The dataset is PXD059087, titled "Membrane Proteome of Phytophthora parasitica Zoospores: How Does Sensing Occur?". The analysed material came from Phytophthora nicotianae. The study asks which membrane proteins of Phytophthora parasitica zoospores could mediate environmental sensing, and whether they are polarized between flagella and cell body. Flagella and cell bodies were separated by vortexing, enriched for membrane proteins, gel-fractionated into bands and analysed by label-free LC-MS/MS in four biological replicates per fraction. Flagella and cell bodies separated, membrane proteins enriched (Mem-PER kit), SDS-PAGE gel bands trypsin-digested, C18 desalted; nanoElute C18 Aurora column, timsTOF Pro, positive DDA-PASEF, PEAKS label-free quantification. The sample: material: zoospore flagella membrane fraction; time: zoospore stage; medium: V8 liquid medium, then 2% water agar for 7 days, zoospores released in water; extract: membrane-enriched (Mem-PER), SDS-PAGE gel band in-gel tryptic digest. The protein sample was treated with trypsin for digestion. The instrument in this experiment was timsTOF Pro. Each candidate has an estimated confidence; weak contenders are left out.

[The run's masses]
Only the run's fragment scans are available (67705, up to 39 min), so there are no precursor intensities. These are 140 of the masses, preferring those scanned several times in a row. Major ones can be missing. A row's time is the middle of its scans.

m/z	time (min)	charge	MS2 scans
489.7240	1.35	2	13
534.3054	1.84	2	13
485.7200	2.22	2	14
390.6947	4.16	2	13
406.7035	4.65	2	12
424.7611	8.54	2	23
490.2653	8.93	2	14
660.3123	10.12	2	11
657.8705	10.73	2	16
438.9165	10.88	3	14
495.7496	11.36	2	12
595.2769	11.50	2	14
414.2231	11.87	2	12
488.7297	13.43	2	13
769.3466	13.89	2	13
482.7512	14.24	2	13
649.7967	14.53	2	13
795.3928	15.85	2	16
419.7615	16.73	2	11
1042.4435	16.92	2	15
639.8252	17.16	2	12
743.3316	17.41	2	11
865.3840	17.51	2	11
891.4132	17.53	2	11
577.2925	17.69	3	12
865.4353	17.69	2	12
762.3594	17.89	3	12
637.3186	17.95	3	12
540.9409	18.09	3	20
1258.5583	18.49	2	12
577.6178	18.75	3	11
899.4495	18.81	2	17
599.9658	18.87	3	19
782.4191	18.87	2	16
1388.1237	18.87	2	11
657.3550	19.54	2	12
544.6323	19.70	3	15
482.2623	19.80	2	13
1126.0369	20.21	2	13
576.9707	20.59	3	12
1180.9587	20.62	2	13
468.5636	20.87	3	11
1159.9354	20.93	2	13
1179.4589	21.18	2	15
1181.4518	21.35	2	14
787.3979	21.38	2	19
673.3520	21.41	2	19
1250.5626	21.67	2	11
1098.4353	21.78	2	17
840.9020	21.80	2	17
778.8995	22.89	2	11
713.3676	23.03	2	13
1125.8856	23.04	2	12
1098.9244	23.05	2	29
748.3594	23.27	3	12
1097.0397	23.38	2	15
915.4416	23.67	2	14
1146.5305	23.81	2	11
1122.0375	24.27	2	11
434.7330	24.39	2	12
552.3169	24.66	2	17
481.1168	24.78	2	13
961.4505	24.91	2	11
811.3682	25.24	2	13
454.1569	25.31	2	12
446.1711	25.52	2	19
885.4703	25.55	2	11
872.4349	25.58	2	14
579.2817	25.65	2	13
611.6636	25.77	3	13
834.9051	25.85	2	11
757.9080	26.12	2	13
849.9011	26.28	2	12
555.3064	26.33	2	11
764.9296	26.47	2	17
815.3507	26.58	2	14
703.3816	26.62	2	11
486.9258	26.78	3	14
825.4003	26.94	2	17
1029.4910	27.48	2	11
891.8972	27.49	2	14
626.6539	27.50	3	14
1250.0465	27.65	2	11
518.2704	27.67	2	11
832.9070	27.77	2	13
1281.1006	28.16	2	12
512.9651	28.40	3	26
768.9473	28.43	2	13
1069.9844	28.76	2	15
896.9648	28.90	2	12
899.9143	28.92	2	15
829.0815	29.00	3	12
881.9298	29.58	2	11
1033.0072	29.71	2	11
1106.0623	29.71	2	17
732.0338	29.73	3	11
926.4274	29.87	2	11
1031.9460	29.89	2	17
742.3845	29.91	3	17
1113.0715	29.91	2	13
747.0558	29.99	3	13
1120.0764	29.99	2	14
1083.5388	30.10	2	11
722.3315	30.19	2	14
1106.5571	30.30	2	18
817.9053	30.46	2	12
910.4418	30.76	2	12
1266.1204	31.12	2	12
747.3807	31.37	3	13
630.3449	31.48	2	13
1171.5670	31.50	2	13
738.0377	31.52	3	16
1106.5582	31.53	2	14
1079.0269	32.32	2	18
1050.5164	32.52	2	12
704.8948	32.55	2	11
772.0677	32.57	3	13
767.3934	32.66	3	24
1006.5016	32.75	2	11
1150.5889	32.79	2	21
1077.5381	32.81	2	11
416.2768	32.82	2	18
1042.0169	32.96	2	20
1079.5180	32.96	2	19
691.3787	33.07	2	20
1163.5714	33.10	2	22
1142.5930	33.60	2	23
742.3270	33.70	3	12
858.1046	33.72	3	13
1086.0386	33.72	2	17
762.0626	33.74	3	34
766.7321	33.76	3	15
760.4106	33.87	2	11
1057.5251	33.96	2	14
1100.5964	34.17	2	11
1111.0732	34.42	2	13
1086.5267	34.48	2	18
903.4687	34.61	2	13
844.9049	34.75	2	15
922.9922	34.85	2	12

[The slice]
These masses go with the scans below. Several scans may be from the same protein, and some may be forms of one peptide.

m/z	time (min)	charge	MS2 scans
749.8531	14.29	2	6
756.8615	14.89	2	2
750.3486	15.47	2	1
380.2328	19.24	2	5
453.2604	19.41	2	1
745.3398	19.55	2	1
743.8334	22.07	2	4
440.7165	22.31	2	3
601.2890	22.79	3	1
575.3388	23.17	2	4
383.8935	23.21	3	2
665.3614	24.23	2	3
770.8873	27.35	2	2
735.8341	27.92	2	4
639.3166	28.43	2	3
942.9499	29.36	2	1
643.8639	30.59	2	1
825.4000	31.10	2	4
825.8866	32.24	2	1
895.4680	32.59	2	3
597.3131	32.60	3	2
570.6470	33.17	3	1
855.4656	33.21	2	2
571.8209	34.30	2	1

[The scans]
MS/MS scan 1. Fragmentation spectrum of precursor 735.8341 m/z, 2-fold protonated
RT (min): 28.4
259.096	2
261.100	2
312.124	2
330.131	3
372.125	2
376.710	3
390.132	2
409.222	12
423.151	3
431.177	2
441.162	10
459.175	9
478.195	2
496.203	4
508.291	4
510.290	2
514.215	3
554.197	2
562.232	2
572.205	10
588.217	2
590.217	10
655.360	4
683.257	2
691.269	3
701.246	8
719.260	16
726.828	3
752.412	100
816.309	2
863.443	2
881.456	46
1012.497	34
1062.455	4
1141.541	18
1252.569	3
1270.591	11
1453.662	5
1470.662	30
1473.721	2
Top hit: EAEEMEPFVYAR
Reliability: 99%
Assigned peaks: internal EE (259.096), b3-H2O (312.124), b3 (330.131), internal EEM-H2O (372.125), y6²⁺ (376.710), internal EEM (390.132), y3 (409.222), a4 (431.177), b4-H2O (441.162), b4 (459.175), y4 (508.291), b5-H2O (572.205), b5 (590.217), y5 (655.360), a6 (691.269), b6-H2O (701.246), b6 (719.260), p-H2O²⁺ (726.828), y6 (752.412), b7 (816.309), y7-H2O (863.443), y7 (881.456), y8 (1012.497), b9 (1062.455), y9 (1141.541), y10-H2O (1252.569), y10 (1270.591), p (1470.662)

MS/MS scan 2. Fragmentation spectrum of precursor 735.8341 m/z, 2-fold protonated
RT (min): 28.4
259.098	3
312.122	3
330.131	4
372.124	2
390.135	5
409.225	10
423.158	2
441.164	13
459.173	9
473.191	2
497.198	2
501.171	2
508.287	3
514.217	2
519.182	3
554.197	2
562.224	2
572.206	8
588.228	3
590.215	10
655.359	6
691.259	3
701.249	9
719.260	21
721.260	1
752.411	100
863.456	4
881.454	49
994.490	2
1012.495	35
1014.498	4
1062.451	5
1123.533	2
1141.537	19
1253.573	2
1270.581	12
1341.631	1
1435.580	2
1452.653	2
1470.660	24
Same precursor as scan 1 and at about the same time. Recurring here: that scan's y3, y4, y5, y6, y7, y8, y9 and y10.
Top hit: EAEEMEPFVYAR
Reliability: 99%
Assigned peaks: b3-H2O (312.122), b3 (330.131), internal EEM-H2O (372.124), internal EEM (390.135), y3 (409.225), b4-H2O (441.164), b4 (459.173), y4 (508.287), a5 (562.224), b5-H2O (572.206), b5 (590.215), y5 (655.359), a6 (691.259), b6-H2O (701.249), b6 (719.260), y6 (752.411), y7 (881.454), y8-H2O (994.490), y8 (1012.495), b9 (1062.451), y9-H2O (1123.533), y9 (1141.537), y10 (1270.581), y11 (1341.631), p (1470.660)

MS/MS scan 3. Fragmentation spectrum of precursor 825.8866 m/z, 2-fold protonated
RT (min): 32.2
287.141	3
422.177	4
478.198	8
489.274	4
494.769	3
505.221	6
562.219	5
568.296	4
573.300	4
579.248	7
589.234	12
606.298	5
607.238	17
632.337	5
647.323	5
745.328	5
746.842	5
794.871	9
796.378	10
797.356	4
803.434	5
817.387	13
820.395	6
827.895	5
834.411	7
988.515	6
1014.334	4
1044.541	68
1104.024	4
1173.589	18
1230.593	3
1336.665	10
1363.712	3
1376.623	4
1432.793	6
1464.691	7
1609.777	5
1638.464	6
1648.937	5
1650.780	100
Top hit: GEGAYEPIN[+0.9840]LTWDGK
Reliability: 85%
Assigned peaks: b5 (478.198), a6 (579.248), b6-H2O (589.234), y5 (606.298), b6 (607.238), b8 (817.387), y7 (834.411), y9 (1044.541), y10 (1173.589), y11 (1336.665), y13 (1464.691), p (1650.780)

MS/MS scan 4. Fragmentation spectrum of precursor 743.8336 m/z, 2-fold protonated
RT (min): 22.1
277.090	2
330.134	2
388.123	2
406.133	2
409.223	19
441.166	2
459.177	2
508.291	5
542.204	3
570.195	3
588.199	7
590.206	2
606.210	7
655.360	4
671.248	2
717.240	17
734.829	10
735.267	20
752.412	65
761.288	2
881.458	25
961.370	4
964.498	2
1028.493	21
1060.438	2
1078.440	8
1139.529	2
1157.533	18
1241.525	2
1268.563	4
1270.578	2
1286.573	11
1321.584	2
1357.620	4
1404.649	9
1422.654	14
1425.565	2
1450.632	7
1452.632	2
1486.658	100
Against scan 1, the neutral mass is about 16.00 Da heavier. Recurring here: that scan's b3, b4, y3, y4, y5, y6 and y7. Shifted by that mass: scan 1's b5 to 606.210, b9 to 1078.440, y8 to 1028.493, y9 to 1157.533, y10 to 1286.573.
Top hit: EAEEM[+15.9949]EPFVYAR
Reliability: 99%
Assigned peaks: b3 (330.134), internal EEM[+15.9949] (406.133), y3 (409.223), b4-H2O (441.166), b4 (459.177), y4 (508.291), b5-H2O (588.199), b5 (606.210), y5 (655.360), b6-H2O (717.240), p-H2O²⁺ (734.829), y6 (752.412), y7 (881.458), b8-H2O (961.370), y8-CH4SO (964.498), y8 (1028.493), b9-H2O (1060.438), b9 (1078.440), y9-H2O (1139.529), y9 (1157.533), b10 (1241.525), y10-H2O (1268.563), y10 (1286.573), y11 (1357.620), p (1486.658)

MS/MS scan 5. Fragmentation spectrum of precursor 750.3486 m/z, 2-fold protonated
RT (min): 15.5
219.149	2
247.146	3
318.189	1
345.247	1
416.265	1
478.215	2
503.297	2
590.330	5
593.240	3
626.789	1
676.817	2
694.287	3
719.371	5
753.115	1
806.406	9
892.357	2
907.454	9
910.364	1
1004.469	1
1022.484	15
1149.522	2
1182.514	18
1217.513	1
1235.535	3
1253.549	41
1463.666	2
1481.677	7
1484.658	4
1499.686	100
Top hit: FVAC[+57.0215]DTSQ[+0.9840]SSAGLR
Reliability: 99%
Assigned peaks: a2 (219.149), b2 (247.146), y4 (416.265), b4 (478.215), y5 (503.297), y6 (590.330), b5 (593.240), y13²⁺ (676.817), b6 (694.287), y7 (719.371), y8 (806.406), b8-H2O (892.357), y9 (907.454), b8 (910.364), y10-H2O (1004.469), y10 (1022.484), y11 (1182.514), y12-H2O (1235.535), y12 (1253.549), p (1499.686)

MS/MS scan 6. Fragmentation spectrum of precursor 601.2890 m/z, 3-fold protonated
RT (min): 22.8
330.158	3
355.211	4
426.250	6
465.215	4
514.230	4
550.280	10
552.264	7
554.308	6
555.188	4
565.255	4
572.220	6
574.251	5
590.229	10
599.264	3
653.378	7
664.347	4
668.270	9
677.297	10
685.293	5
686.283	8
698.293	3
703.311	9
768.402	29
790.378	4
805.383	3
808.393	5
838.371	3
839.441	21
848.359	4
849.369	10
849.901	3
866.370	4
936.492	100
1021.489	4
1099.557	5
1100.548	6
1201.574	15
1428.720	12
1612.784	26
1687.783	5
Top hit: unassigned

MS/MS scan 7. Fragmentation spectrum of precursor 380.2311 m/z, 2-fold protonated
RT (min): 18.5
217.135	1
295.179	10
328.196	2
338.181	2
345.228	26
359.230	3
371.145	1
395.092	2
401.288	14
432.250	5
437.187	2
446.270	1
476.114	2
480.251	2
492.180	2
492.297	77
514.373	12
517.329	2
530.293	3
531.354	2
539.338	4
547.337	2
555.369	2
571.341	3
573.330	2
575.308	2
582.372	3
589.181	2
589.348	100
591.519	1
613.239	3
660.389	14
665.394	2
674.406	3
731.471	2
Top hit: VAPFLGR
Reliability: 99%
Assigned peaks: y5²⁺ (295.179), y3 (345.228), y4 (492.297), y5 (589.348), y6 (660.389)

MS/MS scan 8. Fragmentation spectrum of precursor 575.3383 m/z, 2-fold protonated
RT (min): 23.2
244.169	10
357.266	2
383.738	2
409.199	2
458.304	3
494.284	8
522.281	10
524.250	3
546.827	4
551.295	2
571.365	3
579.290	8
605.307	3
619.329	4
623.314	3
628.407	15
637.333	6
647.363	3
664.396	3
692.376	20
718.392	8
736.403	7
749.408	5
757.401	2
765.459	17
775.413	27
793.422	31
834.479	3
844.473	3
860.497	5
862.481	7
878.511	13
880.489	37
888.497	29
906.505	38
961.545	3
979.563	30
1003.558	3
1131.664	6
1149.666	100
Top hit: GLVDHGLTLPK
Reliability: 99%
Assigned peaks: y2 (244.169), y4 (458.304), y10²⁺ (546.827), a6 (551.295), b6 (579.290), y6 (628.407), b7 (692.376), y7 (765.459), b8-H2O (775.413), b8 (793.422), y8-H2O (862.481), a9 (878.511), y8 (880.489), b9-H2O (888.497), b9 (906.505), y9-H2O (961.545), y9 (979.563), b10 (1003.558), p (1149.666)

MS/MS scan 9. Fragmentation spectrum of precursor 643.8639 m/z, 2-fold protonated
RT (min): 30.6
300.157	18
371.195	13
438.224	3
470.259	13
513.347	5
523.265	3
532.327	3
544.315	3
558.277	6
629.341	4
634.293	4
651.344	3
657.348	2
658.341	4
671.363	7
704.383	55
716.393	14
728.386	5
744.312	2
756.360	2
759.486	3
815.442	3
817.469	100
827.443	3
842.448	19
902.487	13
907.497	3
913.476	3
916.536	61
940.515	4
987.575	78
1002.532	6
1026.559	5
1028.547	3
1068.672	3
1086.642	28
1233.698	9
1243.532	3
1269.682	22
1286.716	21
Top hit: AEVAVISDELIK
Reliability: 90%
Assigned peaks: b3 (300.157), b4 (371.195), b5 (470.259), y6 (704.383), y7 (817.469), y8 (916.536), y9 (987.575), y10 (1086.642), p (1286.716)

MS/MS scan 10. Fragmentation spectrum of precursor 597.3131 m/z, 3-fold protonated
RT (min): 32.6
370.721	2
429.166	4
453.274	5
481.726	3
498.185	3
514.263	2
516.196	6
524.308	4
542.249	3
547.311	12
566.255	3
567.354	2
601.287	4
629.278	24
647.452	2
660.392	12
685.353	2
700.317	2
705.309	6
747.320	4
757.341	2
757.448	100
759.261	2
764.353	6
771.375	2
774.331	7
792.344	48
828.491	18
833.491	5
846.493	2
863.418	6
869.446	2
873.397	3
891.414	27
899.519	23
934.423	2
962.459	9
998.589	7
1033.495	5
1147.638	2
Top hit: SPESDIYVAAPIIEASK
Reliability: 99%
Assigned peaks: internal PESD (429.166), internal PIIE (453.274), b5-H2O (498.185), b5 (516.196), internal PIIEA (524.308), internal PESDI (542.249), y5 (547.311), a6 (601.287), b6 (629.278), y6 (660.392), internal PESDIY (705.309), y7 (757.448), a7 (764.353), b7-H2O (774.331), b7 (792.344), y8 (828.491), a8 (863.418), b8-H2O (873.397), b8 (891.414), y9 (899.519), b9 (962.459), y10 (998.589), b10 (1033.495)

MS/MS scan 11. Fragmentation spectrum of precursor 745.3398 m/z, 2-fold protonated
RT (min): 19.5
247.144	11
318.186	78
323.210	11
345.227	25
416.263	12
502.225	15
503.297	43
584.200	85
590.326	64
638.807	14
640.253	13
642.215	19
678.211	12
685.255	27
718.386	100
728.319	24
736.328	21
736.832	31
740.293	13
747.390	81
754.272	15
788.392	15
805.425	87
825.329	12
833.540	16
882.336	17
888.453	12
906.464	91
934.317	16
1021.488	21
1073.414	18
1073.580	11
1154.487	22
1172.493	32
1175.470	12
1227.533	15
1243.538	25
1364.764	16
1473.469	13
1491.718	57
Relative to scan 5, this peptide measures about 10.02 Da lighter. Recurring here: scan 5's b2, y4, y5 and y6. Shifted by that mass: that scan's y11 to 1172.493, y12 to 1243.538.
Top hit: FVAC[+47.9847]DTSQSSAGLR
Reliability: 90%
Assigned peaks: b2 (247.144), b3 (318.186), y3 (345.227), y4 (416.263), y5 (503.297), b5 (584.200), y6 (590.326), b6 (685.255), y7 (718.386), p-H2O²⁺ (736.328), p-NH3²⁺ (736.832), b7-H2O (754.272), y8-NH3 (788.392), y8 (805.425), b8-H2O (882.336), y9-H2O (888.453), y9 (906.464), y10 (1021.488), y11-H2O (1154.487), y11 (1172.493), y12 (1243.538)

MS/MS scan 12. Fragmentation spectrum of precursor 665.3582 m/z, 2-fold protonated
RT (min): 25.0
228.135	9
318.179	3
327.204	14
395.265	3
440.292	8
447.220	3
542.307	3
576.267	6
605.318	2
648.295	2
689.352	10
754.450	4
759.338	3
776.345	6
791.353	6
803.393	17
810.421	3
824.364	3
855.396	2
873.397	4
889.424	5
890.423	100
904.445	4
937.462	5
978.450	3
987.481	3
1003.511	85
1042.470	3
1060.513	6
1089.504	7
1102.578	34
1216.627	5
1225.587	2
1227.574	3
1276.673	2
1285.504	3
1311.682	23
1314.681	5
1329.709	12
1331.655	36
Top hit: LNVISNLEEGNK
Reliability: 99%
Assigned peaks: b2 (228.135), y3 (318.179), b3 (327.204), b4 (440.292), y4 (447.220), y5 (576.267), y6 (689.352), b7 (754.450), y7 (803.393), y8-NH3 (873.397), y8 (890.423), y9 (1003.511), y10 (1102.578), y11 (1216.627), p (1329.709)

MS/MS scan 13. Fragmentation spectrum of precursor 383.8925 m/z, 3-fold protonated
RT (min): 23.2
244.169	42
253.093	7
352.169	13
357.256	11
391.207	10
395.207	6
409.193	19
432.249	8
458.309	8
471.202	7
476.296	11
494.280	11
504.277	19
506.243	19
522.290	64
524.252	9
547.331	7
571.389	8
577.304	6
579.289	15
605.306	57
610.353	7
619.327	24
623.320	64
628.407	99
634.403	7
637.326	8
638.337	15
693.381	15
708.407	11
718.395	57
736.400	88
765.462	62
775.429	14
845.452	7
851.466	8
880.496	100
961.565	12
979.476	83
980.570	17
The same neutral mass as scan 8, in a different charge state and at about the same time. Recurring here: that scan's b6, y2, y4, y6, y7 and y8.
Top hit: GLVDHGLTLPK
Reliability: 99%
Assigned peaks: y2 (244.169), y3 (357.256), y4 (458.309), y5 (571.389), b6 (579.289), y6 (628.407), y7 (765.462), b8-H2O (775.429), y8 (880.496), y9-H2O (961.565)

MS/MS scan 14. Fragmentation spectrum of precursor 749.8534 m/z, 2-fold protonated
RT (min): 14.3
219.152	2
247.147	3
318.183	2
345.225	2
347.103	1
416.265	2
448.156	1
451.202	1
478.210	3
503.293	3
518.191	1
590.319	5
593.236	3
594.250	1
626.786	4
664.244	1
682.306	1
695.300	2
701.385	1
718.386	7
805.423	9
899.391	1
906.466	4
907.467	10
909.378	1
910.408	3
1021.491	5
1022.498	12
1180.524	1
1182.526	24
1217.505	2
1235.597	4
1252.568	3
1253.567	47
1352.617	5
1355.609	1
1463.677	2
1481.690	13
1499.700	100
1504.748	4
Against scan 5, the neutral mass is about 0.99 Da lighter. Shared peaks include scan 5's b2, b4, b5, y4, y5 and y6. Moved by the same mass: that scan's b8 to 909.378, y7 to 718.386, y8 to 805.423, y9 to 906.466, y10 to 1021.491.
Top hit: FVAC[+57.0215]DTSQSSAGLR
Reliability: 99%
Assigned peaks: a2 (219.152), b2 (247.147), b3 (318.183), y3 (345.225), y4 (416.265), b4 (478.210), y5 (503.293), y6 (590.319), b5 (593.236), y12²⁺ (626.786), y7 (718.386), y8 (805.423), y9 (906.466), b8 (909.378), y10 (1021.491), y12 (1252.568)

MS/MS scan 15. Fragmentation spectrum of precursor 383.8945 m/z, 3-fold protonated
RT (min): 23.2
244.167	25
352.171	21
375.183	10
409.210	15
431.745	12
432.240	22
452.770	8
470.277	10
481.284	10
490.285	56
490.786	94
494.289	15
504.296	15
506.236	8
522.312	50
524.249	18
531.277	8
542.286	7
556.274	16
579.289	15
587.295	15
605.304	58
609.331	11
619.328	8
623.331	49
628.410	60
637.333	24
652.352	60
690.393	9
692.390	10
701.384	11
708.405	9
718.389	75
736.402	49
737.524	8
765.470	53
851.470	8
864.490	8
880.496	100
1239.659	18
The same neutral mass as scan 8, at another charge and at about the same time. The peaks in common include that scan's b6, y2, y6, y7 and y8.
Top hit: GLVDHGLTLPK
Reliability: 99%
Assigned peaks: y2 (244.167), y8-H2O²⁺ (431.745), y8-NH3²⁺ (432.240), y9-H2O²⁺ (481.284), y9²⁺ (490.285), b6 (579.289), y6 (628.410), y7 (765.470), y8 (880.496)

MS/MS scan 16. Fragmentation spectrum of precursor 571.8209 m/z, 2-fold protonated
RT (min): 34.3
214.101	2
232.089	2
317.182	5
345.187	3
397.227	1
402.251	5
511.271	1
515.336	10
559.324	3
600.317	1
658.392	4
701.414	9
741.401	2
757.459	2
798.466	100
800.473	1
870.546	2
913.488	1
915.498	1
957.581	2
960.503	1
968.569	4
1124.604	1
Top hit: SSGLPWLGLGR
Reliability: 99%
Assigned peaks: b3 (232.089), internal LPW (397.227), y4 (402.251), y5 (515.336), y6 (701.414), b7 (741.401), y7 (798.466), y9 (968.569)
Likely also present: WSLVVGDIVR (2+), giving y5 (559.324), y6 (658.392), y7 (757.459), y8 (870.546), y9 (957.581)

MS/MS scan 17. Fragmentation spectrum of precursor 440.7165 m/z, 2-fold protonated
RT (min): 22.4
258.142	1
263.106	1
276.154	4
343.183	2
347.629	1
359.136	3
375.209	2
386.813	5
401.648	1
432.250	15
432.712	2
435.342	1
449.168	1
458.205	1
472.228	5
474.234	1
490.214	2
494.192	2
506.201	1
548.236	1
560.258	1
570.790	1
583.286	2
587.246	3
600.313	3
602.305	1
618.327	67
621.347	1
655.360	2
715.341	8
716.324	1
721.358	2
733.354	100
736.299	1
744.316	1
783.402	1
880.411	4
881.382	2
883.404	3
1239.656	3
Top hit: FDWGVEK
Reliability: 99%
Assigned peaks: y2-H2O (258.142), b2 (263.106), y2 (276.154), internal DWG (359.136), y4 (432.250), internal DWGV (458.205), b4 (506.201), y5-H2O (600.313), y5 (618.327), y6-H2O (715.341), y6-NH3 (716.324), y6 (733.354)

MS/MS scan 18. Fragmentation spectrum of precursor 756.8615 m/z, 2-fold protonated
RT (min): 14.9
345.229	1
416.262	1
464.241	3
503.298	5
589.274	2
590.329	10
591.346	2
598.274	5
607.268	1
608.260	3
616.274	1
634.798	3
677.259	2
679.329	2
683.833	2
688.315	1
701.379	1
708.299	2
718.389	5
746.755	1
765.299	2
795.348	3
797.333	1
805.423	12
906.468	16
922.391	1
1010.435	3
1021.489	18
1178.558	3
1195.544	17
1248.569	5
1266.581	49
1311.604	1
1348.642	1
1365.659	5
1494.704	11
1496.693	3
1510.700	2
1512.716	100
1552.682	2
Against scan 14, the neutral mass is about 14.02 Da heavier. The peaks in common include scan 14's y3, y4, y5, y6, y7, y8, y9 and y10. Shifted by that mass: scan 14's y12 to 1266.581.
Top hit: FVAC[+71.0371]DTSQSSAGLR
Reliability: 90%
Assigned peaks: y3 (345.229), y4 (416.262), y5 (503.298), y11-H2O²⁺ (589.274), y6 (590.329), y11²⁺ (598.274), b5 (607.268), b6 (708.299), y7 (718.389), b7 (795.348), y8 (805.423), y9 (906.468), b9 (1010.435), y10 (1021.489), y11 (1195.544), y12-H2O (1248.569), y12 (1266.581), y13-NH3 (1348.642), y13 (1365.659), p (1512.716)

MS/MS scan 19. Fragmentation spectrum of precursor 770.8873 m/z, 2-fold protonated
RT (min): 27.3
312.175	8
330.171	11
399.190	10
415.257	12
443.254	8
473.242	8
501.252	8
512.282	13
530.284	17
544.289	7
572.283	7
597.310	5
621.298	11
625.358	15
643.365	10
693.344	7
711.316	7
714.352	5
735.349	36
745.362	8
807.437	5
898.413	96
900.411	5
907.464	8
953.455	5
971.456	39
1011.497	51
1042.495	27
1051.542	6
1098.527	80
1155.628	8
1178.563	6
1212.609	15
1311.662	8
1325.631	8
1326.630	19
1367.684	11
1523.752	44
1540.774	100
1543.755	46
Top hit: LTDLSLYNNC[+57.0215]ISK
Reliability: 99%
Assigned peaks: b3 (330.171), a4 (415.257), b4 (443.254), b5 (530.284), y10-H2O²⁺ (597.310), y5 (621.298), b6-H2O (625.358), b6 (643.365), y12²⁺ (714.352), y6 (735.349), y7 (898.413), y8 (1011.497), y9 (1098.527), y11 (1326.630), p (1540.774)

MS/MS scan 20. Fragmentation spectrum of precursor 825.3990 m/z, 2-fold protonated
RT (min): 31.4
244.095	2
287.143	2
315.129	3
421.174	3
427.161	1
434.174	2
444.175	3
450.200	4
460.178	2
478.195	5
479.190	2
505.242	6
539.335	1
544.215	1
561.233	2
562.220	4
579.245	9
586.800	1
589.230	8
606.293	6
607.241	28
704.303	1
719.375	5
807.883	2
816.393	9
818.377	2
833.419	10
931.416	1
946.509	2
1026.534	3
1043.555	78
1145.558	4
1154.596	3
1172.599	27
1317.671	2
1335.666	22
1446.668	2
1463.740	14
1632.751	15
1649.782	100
Relative to scan 3, the neutral mass is about 0.98 Da lighter. Recurring here: that scan's b5, b6 and y5. Moved by the same mass: scan 3's y7 to 833.419, y9 to 1043.555, y10 to 1172.599, y11 to 1335.666, y13 to 1463.740.
Top hit: GEGAYEPINLTWDGK
Reliability: 99%
Assigned peaks: b3 (244.095), b4 (315.129), internal EGAY (421.174), a5 (450.200), b5-H2O (460.178), b5 (478.195), y4 (505.242), a6 (579.245), y10²⁺ (586.800), b6-H2O (589.230), y5 (606.293), b6 (607.241), y6 (719.375), p-H2O²⁺ (816.393), y7 (833.419), b9 (931.416), y8 (946.509), y9-NH3 (1026.534), y9 (1043.555), b11 (1145.558), y10-H2O (1154.596), y10 (1172.599), y11-H2O (1317.671), y11 (1335.666), b13 (1446.668), y13 (1463.740), p (1649.782)

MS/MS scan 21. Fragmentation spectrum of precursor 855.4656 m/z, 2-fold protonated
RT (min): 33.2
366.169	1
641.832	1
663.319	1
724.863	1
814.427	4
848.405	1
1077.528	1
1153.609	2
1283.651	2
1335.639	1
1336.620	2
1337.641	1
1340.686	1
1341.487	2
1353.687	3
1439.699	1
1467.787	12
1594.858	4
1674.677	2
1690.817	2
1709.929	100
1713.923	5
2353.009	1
Top hit: RNPAFDIPLEEALKP
Reliability: 90%
Assigned peaks: b11²⁺ (641.832), b7 (814.427), b10 (1153.609), b12 (1353.687), b14 (1594.858), p (1709.929)

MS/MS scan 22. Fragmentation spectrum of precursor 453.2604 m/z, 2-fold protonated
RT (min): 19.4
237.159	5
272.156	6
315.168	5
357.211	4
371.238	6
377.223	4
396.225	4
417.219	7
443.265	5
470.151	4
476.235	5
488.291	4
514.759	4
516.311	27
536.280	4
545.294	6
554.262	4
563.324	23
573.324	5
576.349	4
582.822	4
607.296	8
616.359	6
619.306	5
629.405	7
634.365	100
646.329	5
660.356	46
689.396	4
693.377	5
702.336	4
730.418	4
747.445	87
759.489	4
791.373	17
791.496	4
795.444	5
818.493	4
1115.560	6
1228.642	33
Top hit: SALASVVMK
Reliability: 98%
Assigned peaks: b3 (272.156), y3 (377.223), internal SVVM (417.219), y5 (563.324), y6-H2O (616.359), y6 (634.365), y7-NH3 (730.418), y7 (747.445), y8 (818.493)

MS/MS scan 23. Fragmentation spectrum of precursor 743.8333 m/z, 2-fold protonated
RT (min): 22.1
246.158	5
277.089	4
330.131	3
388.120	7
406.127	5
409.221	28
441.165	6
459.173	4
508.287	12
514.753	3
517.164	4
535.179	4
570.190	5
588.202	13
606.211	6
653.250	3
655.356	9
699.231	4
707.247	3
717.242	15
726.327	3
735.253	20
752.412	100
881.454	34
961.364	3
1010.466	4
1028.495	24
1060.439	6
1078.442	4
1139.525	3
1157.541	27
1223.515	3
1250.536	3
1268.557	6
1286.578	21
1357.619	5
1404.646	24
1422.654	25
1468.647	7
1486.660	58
Same precursor as scan 4 and at about the same time. The peaks in common include that scan's y4, y5, y6, y7, y8, y9, y10 and y11.
Top hit: EAEEM[+15.9949]EPFVYAR
Reliability: 99%
Assigned peaks: y2 (246.158), internal EM[+15.9949] (277.089), b3 (330.131), internal EEM[+15.9949]-H2O (388.120), internal EEM[+15.9949] (406.127), y3 (409.221), b4-H2O (441.165), b4 (459.173), y4 (508.287), y8²⁺ (514.753), b5-H2O (588.202), b5 (606.211), y5 (655.356), b6-H2O (717.242), b6 (735.253), y6 (752.412), y7 (881.454), b8-H2O (961.364), y8-H2O (1010.466), y8 (1028.495), b9-H2O (1060.439), b9 (1078.442), y9-H2O (1139.525), y9 (1157.541), b10-H2O (1223.515), y10-H2O (1268.557), y10 (1286.578), y11 (1357.619), p (1486.660)

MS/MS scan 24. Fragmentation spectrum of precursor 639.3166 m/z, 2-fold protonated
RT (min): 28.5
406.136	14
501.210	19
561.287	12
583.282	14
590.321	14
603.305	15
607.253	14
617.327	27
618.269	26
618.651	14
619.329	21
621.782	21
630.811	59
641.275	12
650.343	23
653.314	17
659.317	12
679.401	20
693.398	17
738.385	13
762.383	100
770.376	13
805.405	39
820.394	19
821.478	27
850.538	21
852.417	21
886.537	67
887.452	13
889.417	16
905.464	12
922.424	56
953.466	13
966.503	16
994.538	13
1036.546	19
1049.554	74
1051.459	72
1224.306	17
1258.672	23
Top hit: LLEC[+57.0215]PFEVDR
Reliability: 75%
Assigned peaks: p-NH3²⁺ (630.811), y6 (762.383), b7 (889.417), y7 (922.424), y8 (1051.459)

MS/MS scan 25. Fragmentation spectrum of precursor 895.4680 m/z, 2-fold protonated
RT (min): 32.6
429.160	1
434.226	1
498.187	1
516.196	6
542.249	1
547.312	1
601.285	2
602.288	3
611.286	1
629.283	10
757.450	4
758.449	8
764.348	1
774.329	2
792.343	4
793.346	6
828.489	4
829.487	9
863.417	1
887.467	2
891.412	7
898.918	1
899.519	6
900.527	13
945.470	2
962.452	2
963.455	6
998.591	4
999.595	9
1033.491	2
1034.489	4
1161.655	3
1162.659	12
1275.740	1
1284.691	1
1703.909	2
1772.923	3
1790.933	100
The same neutral mass as scan 10, at another charge and at about the same time. The peaks in common include scan 10's b8, b9, b10, y5, y7, y8, y9 and y10.
Top hit: SPESDIYVAAPIIEASK
Reliability: 99%
Assigned peaks: internal PESD (429.160), y4 (434.226), b5-H2O (498.187), b5 (516.196), internal PESDI (542.249), y5 (547.312), a6 (601.285), b6 (629.283), y7 (757.450), a7 (764.348), b7-H2O (774.329), b7 (792.343), y8 (828.489), a8 (863.417), b8 (891.412), y9 (899.519), b9 (962.452), y10 (998.591), b10 (1033.491), y11 (1161.655)

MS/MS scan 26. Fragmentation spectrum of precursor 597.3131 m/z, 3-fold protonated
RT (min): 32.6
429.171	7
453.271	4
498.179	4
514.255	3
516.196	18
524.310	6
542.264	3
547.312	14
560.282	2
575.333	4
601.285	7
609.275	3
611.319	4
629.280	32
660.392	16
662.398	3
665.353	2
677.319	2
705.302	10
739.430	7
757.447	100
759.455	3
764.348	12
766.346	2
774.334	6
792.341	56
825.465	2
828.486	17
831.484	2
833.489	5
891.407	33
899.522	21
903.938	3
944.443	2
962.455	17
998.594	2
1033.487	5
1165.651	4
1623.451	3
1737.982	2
The same precursor as scan 10 and at about the same time. The peaks in common include that scan's b9, b10, y5, y6, y7, y8, y9 and y10.
Top hit: SPESDIYVAAPIIEASK
Reliability: 99%
Assigned peaks: internal PIIE (453.271), b5-H2O (498.179), b5 (516.196), internal PIIEA (524.310), y5 (547.312), a6 (601.285), b6 (629.280), y6 (660.392), y7-H2O (739.430), y7 (757.447), a7 (764.348), b7-H2O (774.334), b7 (792.341), y8 (828.486), b8 (891.407), y9 (899.522), b9-H2O (944.443), b9 (962.455), y10 (998.594), b10 (1033.487)

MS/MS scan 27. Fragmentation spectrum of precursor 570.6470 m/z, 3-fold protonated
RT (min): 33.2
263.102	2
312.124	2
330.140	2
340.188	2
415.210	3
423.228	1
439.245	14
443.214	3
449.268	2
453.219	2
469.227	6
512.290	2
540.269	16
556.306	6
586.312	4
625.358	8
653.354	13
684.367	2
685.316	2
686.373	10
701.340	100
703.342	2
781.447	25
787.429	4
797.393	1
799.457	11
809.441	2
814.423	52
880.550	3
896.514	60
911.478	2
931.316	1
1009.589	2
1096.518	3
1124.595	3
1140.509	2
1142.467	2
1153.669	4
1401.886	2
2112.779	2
Top hit: RNPAFDIPLEEALKP
Reliability: 90%
Assigned peaks: internal FD (263.102), internal PLE (340.188), b4 (439.245), internal LEEA (443.214), internal PLEEA (540.269), b5 (586.312), internal PLEEAL (653.354), y6 (686.373), b6 (701.340), y7-H2O (781.447), b7-NH3 (797.393), y7 (799.457), b7 (814.423), y8 (896.514), b8 (911.478), y9 (1009.589)

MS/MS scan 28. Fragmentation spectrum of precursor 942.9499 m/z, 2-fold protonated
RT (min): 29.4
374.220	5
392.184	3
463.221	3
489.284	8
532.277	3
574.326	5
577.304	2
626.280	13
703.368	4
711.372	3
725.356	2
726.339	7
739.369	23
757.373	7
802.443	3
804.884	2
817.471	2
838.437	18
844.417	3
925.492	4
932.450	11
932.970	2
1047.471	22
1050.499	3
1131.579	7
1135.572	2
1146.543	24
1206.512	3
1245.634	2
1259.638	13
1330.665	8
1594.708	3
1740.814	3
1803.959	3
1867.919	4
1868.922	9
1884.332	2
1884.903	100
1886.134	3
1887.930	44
Top hit: YLDYALVDDNETVQAR
Reliability: 99%
Assigned peaks: y3 (374.220), b3 (392.184), internal LDYA (463.221), y5 (574.326), b5 (626.280), y6 (703.368), a6 (711.372), b6 (739.369), y14²⁺ (804.884), b7 (838.437), y8 (932.450), y9 (1047.471), y10 (1146.543), y11 (1259.638), y12 (1330.665), p (1884.903)

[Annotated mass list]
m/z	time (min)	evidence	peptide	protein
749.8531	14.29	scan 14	FVAC[+57.0215]DTSQSSAGLR	Histone-lysine N-methyltransferase (W2N658)
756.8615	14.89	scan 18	FVAC[+71.0371]DTSQSSAGLR	Histone-lysine N-methyltransferase (W2N658)
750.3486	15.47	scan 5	FVAC[+57.0215]DTSQ[+0.9840]SSAGLR	Histone-lysine N-methyltransferase (W2N658)
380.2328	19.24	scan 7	VAPFLGR	Phosphatase PP2A regulatory subunit A/Splicing factor 3B subunit 1-like HEAT repeat domain-containing protein (W2GLM2)
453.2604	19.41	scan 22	SALASVVMK	Phosphatase PP2A regulatory subunit A/Splicing factor 3B subunit 1-like HEAT repeat domain-containing protein (W2GLM2)
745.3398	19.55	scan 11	FVAC[+47.9847]DTSQSSAGLR	Histone-lysine N-methyltransferase (W2N658)
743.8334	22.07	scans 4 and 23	EAEEM[+15.9949]EPFVYAR	Histone-lysine N-methyltransferase (W2N658)
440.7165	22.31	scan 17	FDWGVEK	Histone-lysine N-methyltransferase (W2N658)
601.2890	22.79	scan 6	unassigned	-
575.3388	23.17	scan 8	GLVDHGLTLPK	Histone-lysine N-methyltransferase (W2N658)
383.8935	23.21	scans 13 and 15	GLVDHGLTLPK	Histone-lysine N-methyltransferase (W2N658)
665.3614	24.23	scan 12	LNVISNLEEGNK	Phosphatase PP2A regulatory subunit A/Splicing factor 3B subunit 1-like HEAT repeat domain-containing protein (W2GLM2)
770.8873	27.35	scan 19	LTDLSLYNNC[+57.0215]ISK	Dynein regulatory complex subunit 3 (W2KJ84)
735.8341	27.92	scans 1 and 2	EAEEMEPFVYAR	Histone-lysine N-methyltransferase (W2N658)
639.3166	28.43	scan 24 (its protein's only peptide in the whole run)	LLEC[+57.0215]PFEVDR (uncertain)	Uncharacterized protein (W2M1L3), if the peptide is right (rests on one peptide)
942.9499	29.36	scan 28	YLDYALVDDNETVQAR	Dynein regulatory complex subunit 3 (W2KJ84)
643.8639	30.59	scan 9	AEVAVISDELIK	Dynein regulatory complex subunit 3 (W2KJ84)
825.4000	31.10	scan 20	GEGAYEPINLTWDGK	Histone-lysine N-methyltransferase (W2N658)
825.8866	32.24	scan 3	GEGAYEPIN[+0.9840]LTWDGK	Histone-lysine N-methyltransferase (W2N658)
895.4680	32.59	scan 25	SPESDIYVAAPIIEASK	Histone-lysine N-methyltransferase (W2N658)
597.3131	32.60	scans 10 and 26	SPESDIYVAAPIIEASK	Histone-lysine N-methyltransferase (W2N658)
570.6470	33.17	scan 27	RNPAFDIPLEEALKP	Histone-lysine N-methyltransferase (W2N658)
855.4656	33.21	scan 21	RNPAFDIPLEEALKP	Histone-lysine N-methyltransferase (W2N658)
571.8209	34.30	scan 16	SSGLPWLGLGR	Major facilitator superfamily (MFS) profile domain-containing protein (W2KXA1)

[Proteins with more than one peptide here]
- Scans 1, 2, 3, 4, 5, 8, 10, 11, 13, 14, 15, 17, 18, 20, 21, 23, 25, 26 and 27: 7 peptides of Histone-lysine N-methyltransferase (AM587_10011003, W2N658). These scans cover residues 16-29, 52-70, 88-130 and 134-148 of its 148 residues.
- Scans 7, 12 and 22: 3 peptides of Phosphatase PP2A regulatory subunit A/Splicing factor 3B subunit 1-like HEAT repeat domain-containing protein (L915_11111, W2GLM2). These scans cover residues 339-354 and 378-389 of its 606 residues.
- Scans 9, 19 and 28: 3 peptides of Dynein regulatory complex subunit 3 (L917_15596, W2KJ84). These scans cover residues 9-20, 113-125 and 190-205 of its 541 residues.